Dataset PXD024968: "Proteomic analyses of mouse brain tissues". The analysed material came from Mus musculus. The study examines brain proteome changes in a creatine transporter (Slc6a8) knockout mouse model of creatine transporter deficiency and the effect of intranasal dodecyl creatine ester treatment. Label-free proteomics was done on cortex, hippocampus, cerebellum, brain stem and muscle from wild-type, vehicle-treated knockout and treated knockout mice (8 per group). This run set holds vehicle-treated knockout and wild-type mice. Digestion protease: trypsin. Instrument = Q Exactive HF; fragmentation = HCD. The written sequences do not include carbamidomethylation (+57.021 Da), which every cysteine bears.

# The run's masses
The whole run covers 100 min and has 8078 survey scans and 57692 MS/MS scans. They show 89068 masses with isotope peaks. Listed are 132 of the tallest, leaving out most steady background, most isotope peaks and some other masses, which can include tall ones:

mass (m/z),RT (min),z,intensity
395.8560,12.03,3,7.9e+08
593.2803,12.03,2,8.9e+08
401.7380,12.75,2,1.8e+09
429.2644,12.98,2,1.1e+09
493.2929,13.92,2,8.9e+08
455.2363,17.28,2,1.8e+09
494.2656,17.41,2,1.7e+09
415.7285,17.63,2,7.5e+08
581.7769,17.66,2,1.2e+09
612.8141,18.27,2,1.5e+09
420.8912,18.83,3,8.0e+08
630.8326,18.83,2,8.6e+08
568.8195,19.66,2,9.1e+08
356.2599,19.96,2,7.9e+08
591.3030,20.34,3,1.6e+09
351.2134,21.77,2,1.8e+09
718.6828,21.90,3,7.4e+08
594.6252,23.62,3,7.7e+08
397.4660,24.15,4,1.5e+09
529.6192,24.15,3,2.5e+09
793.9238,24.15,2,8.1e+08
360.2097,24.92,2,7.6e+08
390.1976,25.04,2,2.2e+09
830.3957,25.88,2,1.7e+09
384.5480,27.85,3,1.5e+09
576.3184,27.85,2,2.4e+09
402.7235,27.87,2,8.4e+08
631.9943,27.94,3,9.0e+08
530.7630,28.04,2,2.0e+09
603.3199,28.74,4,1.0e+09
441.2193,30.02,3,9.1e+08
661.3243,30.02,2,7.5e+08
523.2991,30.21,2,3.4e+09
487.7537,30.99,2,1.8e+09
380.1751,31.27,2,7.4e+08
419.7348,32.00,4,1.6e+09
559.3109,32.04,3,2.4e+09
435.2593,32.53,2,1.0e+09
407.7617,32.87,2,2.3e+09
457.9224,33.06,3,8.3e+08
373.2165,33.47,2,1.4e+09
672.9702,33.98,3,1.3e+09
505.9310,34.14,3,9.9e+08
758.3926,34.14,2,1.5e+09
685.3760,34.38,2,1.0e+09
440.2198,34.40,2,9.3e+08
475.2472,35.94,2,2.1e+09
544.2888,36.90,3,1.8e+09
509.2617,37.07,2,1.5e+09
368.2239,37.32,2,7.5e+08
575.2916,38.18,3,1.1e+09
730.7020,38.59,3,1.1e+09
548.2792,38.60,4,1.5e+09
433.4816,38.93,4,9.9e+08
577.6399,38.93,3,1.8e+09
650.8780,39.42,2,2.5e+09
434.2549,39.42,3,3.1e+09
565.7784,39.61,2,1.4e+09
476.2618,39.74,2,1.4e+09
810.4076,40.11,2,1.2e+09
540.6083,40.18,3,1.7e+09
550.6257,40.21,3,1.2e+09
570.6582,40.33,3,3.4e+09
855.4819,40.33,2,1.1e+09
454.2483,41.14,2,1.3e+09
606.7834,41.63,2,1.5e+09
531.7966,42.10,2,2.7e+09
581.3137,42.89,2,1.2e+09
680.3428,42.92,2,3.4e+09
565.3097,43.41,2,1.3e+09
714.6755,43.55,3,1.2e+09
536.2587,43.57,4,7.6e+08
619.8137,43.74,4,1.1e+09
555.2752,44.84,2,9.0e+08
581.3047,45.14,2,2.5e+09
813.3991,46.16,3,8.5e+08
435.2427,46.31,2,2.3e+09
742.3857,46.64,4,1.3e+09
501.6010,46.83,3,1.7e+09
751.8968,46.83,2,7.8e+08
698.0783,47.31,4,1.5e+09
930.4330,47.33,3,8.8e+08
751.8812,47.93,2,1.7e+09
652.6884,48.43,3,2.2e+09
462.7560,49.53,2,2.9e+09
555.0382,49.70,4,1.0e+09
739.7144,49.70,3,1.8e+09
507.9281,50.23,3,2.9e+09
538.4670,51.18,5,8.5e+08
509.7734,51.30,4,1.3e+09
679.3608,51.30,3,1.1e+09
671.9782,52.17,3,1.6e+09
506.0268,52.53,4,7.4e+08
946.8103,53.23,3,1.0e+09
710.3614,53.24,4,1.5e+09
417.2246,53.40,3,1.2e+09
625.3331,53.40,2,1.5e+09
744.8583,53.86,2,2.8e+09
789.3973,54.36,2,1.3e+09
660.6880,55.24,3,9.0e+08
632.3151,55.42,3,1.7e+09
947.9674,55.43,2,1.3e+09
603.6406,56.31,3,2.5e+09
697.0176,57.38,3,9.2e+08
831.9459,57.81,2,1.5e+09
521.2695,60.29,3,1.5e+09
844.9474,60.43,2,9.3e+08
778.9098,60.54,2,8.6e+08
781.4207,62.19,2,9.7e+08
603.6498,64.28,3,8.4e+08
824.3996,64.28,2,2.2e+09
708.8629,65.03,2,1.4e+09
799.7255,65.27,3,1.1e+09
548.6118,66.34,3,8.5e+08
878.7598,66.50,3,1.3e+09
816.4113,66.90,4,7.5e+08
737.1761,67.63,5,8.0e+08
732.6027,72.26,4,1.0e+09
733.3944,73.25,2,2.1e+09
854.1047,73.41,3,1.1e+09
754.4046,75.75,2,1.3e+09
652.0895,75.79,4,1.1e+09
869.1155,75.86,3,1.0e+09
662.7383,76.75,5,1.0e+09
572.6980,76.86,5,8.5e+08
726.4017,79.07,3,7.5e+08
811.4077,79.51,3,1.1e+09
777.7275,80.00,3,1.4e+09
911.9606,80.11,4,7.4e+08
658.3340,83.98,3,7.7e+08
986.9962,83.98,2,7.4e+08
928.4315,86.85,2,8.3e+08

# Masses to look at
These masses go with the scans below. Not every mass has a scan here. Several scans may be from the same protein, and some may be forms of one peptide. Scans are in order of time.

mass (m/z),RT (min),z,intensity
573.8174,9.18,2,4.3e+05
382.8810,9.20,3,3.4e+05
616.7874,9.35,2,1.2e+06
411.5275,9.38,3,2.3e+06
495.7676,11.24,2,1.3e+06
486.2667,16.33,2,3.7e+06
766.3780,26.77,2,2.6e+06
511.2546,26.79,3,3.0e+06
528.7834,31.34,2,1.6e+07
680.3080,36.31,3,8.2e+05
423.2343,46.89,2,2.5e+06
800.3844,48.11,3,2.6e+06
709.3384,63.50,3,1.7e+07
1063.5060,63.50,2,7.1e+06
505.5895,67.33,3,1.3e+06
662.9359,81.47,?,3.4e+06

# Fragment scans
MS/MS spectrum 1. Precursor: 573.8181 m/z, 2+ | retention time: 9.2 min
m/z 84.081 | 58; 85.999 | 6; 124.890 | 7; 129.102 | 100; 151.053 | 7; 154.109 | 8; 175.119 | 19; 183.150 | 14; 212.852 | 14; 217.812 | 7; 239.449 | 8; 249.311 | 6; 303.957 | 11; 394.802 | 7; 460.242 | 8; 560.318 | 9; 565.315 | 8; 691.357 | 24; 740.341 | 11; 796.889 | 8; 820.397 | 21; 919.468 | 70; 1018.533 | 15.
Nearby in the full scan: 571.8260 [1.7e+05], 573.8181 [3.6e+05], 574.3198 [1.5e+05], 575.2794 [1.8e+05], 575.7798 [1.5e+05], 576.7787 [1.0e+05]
Fragment annotation: y7 = 919.47, imm. K-NH3 = 84.08, y5 = 691.36, y6 = 820.40, y1 = 175.12, y8 = 1018.53, y4 = 560.32, precursor-NH3^2+ = 565.32, y7^2+ = 460.24
Match: KVVEMEQKR
Match confidence: 0.99
Protein: Nebulin (Neb, A0A571BF58)

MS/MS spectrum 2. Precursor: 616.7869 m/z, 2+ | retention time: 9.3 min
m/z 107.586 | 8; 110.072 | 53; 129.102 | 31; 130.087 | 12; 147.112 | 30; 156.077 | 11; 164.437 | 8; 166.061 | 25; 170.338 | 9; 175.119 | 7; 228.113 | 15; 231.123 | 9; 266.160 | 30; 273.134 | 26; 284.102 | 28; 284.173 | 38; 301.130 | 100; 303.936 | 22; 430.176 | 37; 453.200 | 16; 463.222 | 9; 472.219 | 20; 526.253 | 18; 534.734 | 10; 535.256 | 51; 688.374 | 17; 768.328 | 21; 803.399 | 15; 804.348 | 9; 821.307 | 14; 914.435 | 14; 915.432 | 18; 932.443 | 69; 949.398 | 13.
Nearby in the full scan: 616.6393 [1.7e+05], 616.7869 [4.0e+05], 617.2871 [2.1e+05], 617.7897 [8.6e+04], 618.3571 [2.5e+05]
Fragment annotation: b2 = 301.13, y7 = 932.44, imm. H = 110.07, y8^2+ = 535.26, y2 = 284.17, b3 = 430.18, y1-H2O = 129.10, y1 = 147.11, y2-H2O = 266.16, a2 = 273.13, y7-NH3 = 915.43, y8-H2O^2+ = 526.25, y5 = 688.37, y6 = 803.40, y7-H2O = 914.44, b6 = 821.31, b7 = 949.40, y1-NH3 = 130.09, b8-H2O^2+ = 534.73
Match: YHEDFEKHK
Match confidence: 0.99
Protein: Nebulin (Neb, A0A571BF58)

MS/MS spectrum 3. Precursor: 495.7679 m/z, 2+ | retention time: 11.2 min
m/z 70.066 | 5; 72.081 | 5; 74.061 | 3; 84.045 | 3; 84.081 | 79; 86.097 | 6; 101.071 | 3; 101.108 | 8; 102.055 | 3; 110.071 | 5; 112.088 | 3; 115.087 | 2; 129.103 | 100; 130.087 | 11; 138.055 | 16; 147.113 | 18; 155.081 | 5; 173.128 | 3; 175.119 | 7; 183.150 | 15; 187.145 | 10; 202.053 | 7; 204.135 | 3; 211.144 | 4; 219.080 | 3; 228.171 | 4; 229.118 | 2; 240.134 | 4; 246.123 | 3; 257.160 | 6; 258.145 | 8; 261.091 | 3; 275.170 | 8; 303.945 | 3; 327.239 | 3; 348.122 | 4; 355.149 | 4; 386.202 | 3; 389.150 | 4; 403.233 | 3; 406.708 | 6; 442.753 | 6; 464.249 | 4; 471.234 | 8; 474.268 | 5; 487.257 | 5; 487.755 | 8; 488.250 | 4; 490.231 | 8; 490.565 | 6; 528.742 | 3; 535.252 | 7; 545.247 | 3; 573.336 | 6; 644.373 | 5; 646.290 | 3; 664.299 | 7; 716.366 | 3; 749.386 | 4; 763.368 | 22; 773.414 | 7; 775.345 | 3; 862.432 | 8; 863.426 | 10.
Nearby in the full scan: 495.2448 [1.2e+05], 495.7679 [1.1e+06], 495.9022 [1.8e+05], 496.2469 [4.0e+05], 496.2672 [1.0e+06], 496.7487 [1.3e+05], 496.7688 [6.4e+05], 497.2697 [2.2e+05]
Compared with scan 1, this peptide measures about 156.10 Da lighter. Moved by the same mass: scan 1's y5 to 535.25 (y4 here), y6 to 664.30 (y5 here), y7 to 763.37 (y6 here), y8 to 862.43 (y7 here).
Fragment annotation: y1-H2O = 129.10, imm. K-NH3 = 84.08, y6 = 763.37, y1 = 147.11, y1-NH3 = 130.09, y7 = 862.43, y2-NH3 = 258.15, y2 = 275.17, a1 = 101.11, y4 = 535.25, y5 = 664.30, y2-H2O = 257.16, imm. V = 72.08, precursor-NH3^2+ = 487.26, b2-NH3 = 211.14, b2 = 228.17, internal MEQ = 389.15, y5-H2O = 646.29, imm. Q = 101.07, b6 = 716.37, imm. E-H2O = 84.05, b3 = 327.24, y3-H2O = 386.20, imm. E = 102.06
Match: KVVEMEQK
Match confidence: 0.99
Protein: Nebulin (Neb, A0A571BF58)

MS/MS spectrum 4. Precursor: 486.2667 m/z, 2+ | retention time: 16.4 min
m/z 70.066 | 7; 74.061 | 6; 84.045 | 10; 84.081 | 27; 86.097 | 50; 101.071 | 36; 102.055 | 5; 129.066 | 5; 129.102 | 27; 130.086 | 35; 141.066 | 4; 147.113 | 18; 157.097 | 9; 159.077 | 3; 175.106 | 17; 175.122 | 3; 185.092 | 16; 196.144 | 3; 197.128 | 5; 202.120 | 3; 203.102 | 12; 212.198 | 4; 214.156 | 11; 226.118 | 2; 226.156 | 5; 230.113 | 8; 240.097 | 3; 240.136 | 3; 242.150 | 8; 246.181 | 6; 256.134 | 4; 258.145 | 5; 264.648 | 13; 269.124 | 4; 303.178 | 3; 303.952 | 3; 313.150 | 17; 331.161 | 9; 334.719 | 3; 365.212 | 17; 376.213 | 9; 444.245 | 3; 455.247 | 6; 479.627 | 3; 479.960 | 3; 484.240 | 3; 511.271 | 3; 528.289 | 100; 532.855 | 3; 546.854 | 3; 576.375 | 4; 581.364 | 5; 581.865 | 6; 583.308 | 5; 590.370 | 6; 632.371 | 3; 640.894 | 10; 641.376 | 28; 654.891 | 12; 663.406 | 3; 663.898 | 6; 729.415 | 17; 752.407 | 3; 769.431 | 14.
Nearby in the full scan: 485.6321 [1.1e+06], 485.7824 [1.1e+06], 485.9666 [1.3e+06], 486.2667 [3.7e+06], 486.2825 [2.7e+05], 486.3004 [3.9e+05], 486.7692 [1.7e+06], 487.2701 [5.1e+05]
Fragment annotation: y4 = 528.29, imm. L/I = 86.10, imm. Q = 101.07, y5 = 641.38, b3-H2O = 313.15, a2 = 175.11, b2-H2O = 185.09, y6 = 769.43, y4^2+ = 264.65, b2 = 203.10, internal QL-CO = 214.16, imm. Q-NH3 = 84.05, b3 = 331.16, internal TQ = 230.11, internal QL = 242.15, imm. P = 70.07, a1 = 74.06, y4-NH3^2+ = 256.13, y2 = 303.18, y6-NH3 = 752.41, internal TQ-CO = 202.12, b4 = 444.25, internal PQ = 226.12
Match: TTQLPQQR
Match confidence: 0.99
Protein: Nebulin (Neb, A0A571BF58)

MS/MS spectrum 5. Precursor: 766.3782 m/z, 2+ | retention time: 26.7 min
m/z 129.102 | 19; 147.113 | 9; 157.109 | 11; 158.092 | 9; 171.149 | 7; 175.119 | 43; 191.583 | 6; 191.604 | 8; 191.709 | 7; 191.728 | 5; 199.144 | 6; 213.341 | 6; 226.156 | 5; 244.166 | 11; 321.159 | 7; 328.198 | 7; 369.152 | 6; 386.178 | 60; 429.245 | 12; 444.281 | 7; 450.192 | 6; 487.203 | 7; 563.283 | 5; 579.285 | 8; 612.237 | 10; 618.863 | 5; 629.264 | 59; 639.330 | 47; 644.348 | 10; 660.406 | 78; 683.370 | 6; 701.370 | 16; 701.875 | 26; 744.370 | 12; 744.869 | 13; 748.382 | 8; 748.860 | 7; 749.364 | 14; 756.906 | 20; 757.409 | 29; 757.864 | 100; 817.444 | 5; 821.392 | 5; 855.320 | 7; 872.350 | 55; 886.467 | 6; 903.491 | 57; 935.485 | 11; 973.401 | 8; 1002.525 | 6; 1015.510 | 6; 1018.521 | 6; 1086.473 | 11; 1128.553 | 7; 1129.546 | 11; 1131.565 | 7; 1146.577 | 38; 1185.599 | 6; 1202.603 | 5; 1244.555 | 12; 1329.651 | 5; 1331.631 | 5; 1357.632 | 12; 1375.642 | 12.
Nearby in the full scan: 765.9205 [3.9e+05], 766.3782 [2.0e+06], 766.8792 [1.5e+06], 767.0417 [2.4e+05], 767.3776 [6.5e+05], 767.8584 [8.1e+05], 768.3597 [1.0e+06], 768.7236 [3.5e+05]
Fragment annotation: precursor-NH3^2+ = 757.86, y6 = 660.41, b3 = 386.18, b5 = 629.26, y8 = 903.49, b7 = 872.35, y1 = 175.12, y10 = 1146.58, b12 = 1357.63, b11 = 1244.56, y4-NH3 = 429.25, y12 = 1375.64, b9 = 1086.47, y10-NH3 = 1129.55, y1-H2O = 157.11, b5-NH3 = 612.24, y1-NH3 = 158.09, b8 = 973.40, b7-NH3 = 855.32, y3-NH3 = 328.20, b8^2+ = 487.20, y9 = 1018.52, b3-NH3 = 369.15, y8-NH3 = 886.47
Match: RNDQDQDTITGLR
Match confidence: 0.99
Protein: Nebulin (Neb, A0A571BF58)

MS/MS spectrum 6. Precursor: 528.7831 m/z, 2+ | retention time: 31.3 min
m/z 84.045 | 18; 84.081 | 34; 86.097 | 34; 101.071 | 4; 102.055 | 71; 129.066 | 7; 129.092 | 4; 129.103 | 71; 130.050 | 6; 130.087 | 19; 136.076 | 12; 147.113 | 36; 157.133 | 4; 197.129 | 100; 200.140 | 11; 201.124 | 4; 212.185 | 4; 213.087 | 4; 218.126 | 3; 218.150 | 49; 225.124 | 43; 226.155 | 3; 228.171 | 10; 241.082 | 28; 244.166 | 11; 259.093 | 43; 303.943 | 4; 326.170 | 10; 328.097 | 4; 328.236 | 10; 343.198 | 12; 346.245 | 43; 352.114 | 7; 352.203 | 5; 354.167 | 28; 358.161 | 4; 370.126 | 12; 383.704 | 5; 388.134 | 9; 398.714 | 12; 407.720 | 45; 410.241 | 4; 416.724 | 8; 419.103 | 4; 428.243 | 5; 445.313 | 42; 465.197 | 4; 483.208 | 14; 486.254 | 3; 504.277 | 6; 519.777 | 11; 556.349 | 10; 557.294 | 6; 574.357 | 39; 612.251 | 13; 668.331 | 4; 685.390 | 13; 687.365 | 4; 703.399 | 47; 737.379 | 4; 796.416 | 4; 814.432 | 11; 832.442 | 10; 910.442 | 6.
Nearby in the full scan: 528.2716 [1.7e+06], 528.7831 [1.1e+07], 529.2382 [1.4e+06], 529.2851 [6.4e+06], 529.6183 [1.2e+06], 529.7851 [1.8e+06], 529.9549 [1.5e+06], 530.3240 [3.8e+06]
Fragment annotation: a2 = 197.13, y1-H2O = 129.10, imm. E = 102.06, y2 = 218.15, y6 = 703.40, y7-H2O^2+ = 407.72, internal EE = 259.09, y3 = 346.25, b2 = 225.12, y4 = 445.31, y5 = 574.36, y1 = 147.11, imm. L/I = 86.10, imm. K-NH3 = 84.08, b3 = 354.17, internal EE-H2O = 241.08, y1-NH3 = 130.09, a1 = 84.05, b4 = 483.21, b5 = 612.25, y6-H2O = 685.39, y6-H2O^2+ = 343.20, internal EEE-H2O = 370.13, y7-H2O = 814.43, precursor-H2O^2+ = 519.78, y2-H2O = 200.14, y7 = 832.44, y5-H2O = 556.35, a3 = 326.17, y3-H2O = 328.24, internal VK = 228.17, internal EEE = 388.13, y7^2+ = 416.72, y6^2+ = 352.20, imm. Q = 101.07, b4-H2O = 465.20, y2-NH3 = 201.12, internal EEV = 358.16, internal EEVK = 486.25
Match: [Gln->pyro-Glu]-QLEEEVKAK
Match confidence: 0.99
Protein: Myosin-2 (Myh2, G3UW82) (or a close relative)

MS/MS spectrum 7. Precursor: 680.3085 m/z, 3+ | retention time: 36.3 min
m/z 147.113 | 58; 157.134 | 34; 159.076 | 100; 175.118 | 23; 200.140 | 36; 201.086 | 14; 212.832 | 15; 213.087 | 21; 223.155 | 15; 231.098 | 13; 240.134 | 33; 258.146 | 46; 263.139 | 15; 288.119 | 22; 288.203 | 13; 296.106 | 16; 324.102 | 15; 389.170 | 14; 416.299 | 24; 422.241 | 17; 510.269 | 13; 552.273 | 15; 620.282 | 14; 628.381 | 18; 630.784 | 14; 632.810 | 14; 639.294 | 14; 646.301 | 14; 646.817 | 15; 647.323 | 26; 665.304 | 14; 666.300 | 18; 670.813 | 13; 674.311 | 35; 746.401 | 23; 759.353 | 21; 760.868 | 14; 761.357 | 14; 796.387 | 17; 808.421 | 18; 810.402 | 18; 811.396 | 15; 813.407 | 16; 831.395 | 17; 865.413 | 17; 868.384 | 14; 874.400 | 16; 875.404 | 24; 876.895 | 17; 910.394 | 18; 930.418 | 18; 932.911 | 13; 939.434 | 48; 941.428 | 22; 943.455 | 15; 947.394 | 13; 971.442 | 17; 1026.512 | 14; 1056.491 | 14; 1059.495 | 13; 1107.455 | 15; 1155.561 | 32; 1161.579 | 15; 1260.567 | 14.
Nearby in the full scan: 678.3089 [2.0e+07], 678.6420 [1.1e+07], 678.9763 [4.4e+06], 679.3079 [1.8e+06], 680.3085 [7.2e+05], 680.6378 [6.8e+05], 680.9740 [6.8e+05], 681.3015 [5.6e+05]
Fragment annotation: b2 = 159.08, y1 = 147.11, y2-NH3 = 258.15, precursor-H2O^3+ = 674.31, b3 = 288.12, y3 = 422.24, b4 = 389.17, y12^2+ = 761.36, b6 = 646.30
Match: SAETEKEMATMKEEFQK with a sodium ion in place of a proton (+21.982 Da) (unlocalised)
Match confidence: 0.40
Protein: Myosin-2 (Myh2, G3UW82) (or a close relative), if the peptide is right

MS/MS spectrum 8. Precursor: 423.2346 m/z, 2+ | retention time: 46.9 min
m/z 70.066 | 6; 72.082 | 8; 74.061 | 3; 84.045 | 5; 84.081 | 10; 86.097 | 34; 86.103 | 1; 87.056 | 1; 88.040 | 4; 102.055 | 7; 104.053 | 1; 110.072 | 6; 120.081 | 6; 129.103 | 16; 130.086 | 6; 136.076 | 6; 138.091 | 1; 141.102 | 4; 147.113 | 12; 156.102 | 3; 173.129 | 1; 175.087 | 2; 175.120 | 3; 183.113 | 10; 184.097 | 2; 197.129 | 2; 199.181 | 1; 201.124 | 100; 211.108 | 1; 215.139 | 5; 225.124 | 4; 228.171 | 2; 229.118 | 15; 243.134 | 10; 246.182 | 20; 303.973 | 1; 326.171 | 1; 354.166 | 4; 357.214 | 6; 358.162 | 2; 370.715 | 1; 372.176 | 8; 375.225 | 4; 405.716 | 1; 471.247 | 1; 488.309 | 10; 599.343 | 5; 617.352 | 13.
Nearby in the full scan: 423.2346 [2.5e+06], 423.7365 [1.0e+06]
Fragment annotation: a2 = 201.12, imm. L/I = 86.10, y2 = 246.18, y1-H2O = 129.10, b2 = 229.12, y5 = 617.35, y1 = 147.11, y4 = 488.31, imm. K-NH3 = 84.08, internal LE = 243.13, imm. V = 72.08, internal ELE = 372.18, imm. E = 102.06, y1-NH3 = 130.09, y3-H2O = 357.21, internal LE-CO = 215.14, imm. E-H2O = 84.05, y5-H2O = 599.34, internal ELE-H2O = 354.17, internal LE-H2O = 225.12, y3 = 375.23, a1 = 88.04, b3 = 358.16, y2-H2O = 228.17, b2-H2O = 211.11, b4 = 471.25
Match: DLELEVK
Match confidence: 0.99
Protein: Nebulin (Neb, A0A571BF58)

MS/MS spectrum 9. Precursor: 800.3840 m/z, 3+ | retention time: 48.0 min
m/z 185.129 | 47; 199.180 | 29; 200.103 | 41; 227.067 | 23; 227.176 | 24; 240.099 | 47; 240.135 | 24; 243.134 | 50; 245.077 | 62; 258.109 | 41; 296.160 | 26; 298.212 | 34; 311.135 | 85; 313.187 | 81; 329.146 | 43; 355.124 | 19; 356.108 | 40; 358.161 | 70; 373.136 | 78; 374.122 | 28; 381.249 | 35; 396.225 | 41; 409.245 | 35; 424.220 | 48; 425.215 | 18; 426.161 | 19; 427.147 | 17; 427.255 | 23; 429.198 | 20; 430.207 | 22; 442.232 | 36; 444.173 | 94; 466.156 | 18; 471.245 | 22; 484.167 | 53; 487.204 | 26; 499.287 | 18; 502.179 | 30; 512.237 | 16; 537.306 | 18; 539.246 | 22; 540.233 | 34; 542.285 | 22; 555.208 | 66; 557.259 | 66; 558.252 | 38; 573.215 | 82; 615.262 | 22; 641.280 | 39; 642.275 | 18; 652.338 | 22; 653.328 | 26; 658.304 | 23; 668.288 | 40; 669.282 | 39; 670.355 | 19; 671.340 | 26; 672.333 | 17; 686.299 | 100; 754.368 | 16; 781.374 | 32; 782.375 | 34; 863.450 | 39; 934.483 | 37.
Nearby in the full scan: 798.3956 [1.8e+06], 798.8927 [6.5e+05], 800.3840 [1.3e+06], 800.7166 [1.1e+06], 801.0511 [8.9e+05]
Fragment annotation: b11-NH3^2+ = 668.29, y8 = 863.45, y9 = 934.48, b2-H2O = 240.14
Match: EKSEMKM[Oxidation]EIDDLASNVETVSK
Match confidence: 0.30
Lower-ranked matches: EKSEM[Oxidation]KMEIDDLASNVETVSK (0.30)
The peaks do not settle the modification site.
Protein: Myosin-2 (Myh2, G3UW82), if the peptide is right

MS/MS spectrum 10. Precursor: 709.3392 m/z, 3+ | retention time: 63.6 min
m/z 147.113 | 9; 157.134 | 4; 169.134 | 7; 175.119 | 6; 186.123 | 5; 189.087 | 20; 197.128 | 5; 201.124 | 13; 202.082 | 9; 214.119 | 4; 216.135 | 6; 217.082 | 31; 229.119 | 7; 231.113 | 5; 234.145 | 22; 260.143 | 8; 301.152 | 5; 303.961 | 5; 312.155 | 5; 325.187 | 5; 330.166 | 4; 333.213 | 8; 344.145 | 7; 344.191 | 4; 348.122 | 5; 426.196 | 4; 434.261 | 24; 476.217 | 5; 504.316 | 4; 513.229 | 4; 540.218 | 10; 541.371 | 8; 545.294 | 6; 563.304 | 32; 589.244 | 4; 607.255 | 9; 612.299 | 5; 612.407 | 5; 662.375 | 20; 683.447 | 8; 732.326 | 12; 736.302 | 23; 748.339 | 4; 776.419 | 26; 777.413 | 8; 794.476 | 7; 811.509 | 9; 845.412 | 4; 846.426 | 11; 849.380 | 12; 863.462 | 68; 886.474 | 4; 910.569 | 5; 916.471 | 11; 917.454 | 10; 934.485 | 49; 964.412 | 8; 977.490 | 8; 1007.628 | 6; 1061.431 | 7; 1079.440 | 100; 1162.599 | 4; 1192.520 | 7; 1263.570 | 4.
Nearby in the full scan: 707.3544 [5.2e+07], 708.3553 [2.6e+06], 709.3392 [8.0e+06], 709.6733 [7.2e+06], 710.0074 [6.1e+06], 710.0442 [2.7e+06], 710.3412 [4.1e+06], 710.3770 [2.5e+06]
Fragment annotation: b9 = 1079.44, y9 = 934.49, y5 = 563.30, b2 = 217.08, y7 = 776.42, y4 = 434.26, b6 = 736.30, y2 = 234.15, a2 = 189.09, y6 = 662.38, internal TV = 201.12, b7 = 849.38, y8-NH3 = 846.43, y9-H2O = 916.47, y9-NH3 = 917.45, b9^2+ = 540.22, internal SN = 202.08, b5 = 607.26, y1 = 147.11, internal MK = 260.14, b8 = 964.41, y3 = 333.21, b10 = 1192.52, internal ID = 229.12, internal IDD = 344.15, b9-H2O = 1061.43, y5-H2O = 545.29, y2-H2O = 216.14, internal VET-H2O = 312.16, internal SNV = 301.15, b3 = 348.12, internal NV-CO = 186.12, b4 = 476.22, internal NV = 214.12, internal VET = 330.17, y11 = 1162.60, b11 = 1263.57, b5-H2O = 589.24
Match: SEMKMEIDDLASNVETVSK
Match confidence: 0.99
Protein: Myosin-2 (Myh2, G3UW82)
Probably mixed in: VAAENMYGVGEPVQAAPIIAK, 3+, precursor 710.04. Ions: y5 = 541.37, y6 = 612.41, y7 = 683.45, y8 = 811.51, y9 = 910.57, y10 = 1007.63

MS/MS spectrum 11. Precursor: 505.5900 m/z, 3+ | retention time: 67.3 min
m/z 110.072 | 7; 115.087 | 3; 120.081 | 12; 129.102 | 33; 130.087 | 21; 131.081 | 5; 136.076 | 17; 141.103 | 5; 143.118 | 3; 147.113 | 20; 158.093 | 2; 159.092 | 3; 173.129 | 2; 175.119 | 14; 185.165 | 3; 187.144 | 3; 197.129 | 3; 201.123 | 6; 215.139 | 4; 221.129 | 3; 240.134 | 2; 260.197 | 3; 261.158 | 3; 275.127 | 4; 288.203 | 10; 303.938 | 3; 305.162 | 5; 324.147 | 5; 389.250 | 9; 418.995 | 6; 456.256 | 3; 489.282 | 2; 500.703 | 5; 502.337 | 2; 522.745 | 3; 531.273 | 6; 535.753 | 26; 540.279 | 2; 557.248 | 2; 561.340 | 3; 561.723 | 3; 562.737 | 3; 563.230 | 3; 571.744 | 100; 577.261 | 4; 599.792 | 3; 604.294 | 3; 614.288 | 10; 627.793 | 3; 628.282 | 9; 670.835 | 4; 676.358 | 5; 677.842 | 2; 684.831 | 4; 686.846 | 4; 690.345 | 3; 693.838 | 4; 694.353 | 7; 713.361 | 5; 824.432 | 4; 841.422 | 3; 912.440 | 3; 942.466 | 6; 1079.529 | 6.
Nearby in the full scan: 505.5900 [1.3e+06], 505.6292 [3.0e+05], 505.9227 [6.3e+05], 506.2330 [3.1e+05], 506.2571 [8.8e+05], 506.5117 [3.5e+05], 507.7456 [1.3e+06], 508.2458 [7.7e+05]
Fragment annotation: y1-H2O = 129.10, y1-NH3 = 130.09, y1 = 147.11, imm. Y = 136.08, y10-NH3 = 1079.53, y13-H2O^2+ = 713.36, y12^2+ = 686.85, y3^2+ = 187.14, a2 = 115.09, y2 = 260.20, y12-H2O^2+ = 677.84
Match: AAYLQGLNSADLLK and a potassium ion in place of a proton (+37.956 Da), position not fixed by the fragments
Match confidence: 0.40
Protein: Myosin-2 (Myh2, G3UW82), if the peptide is right

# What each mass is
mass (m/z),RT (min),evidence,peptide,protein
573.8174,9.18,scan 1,KVVEMEQKR,Neb
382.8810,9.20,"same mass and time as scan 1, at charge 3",KVVEMEQKR,Neb
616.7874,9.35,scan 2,YHEDFEKHK,Neb
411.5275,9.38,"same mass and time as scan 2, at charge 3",YHEDFEKHK,Neb
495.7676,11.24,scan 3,KVVEMEQK,Neb
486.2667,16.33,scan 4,TTQLPQQR,Neb
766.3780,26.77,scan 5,RNDQDQDTITGLR,Neb
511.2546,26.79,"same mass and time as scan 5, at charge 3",RNDQDQDTITGLR,Neb
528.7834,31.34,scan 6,[Gln->pyro-Glu]-QLEEEVKAK,Myh2 (or a close relative)
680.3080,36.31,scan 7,"SAETEKEMATMKEEFQK plus a sodium ion in place of a proton (+21.982 Da), site not determined (only a guess)","Myh2 (or a close relative), if the peptide is right"
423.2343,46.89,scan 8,DLELEVK,Neb
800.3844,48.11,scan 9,EKSEMKM[Oxidation]EIDDLASNVETVSK (only a guess),"Myh2, if the peptide is right"
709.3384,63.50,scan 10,SEMKMEIDDLASNVETVSK,Myh2
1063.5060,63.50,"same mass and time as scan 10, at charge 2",SEMKMEIDDLASNVETVSK,Myh2
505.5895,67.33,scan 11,"AAYLQGLNSADLLK plus a potassium ion in place of a proton (+37.956 Da), site not determined (only a guess)","Myh2, if the peptide is right"
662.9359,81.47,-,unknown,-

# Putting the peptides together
- Scans 1, 2, 3, 4, 5 and 8: 6 peptides of Nebulin (Neb, A0A571BF58). These scans cover residues 6773-6779, 7290-7298, 7331-7351 and 7437-7444 of its 7523 residues.
- Scans 6 and 10: 2 peptides of Myosin-2 (Myh2, G3UW82). These scans cover residues 1229-1247 and 1325-1333 of its 1942 residues. 1 of the peptides could also come from a close relative. Scans 7, 9 and 11 may belong here too.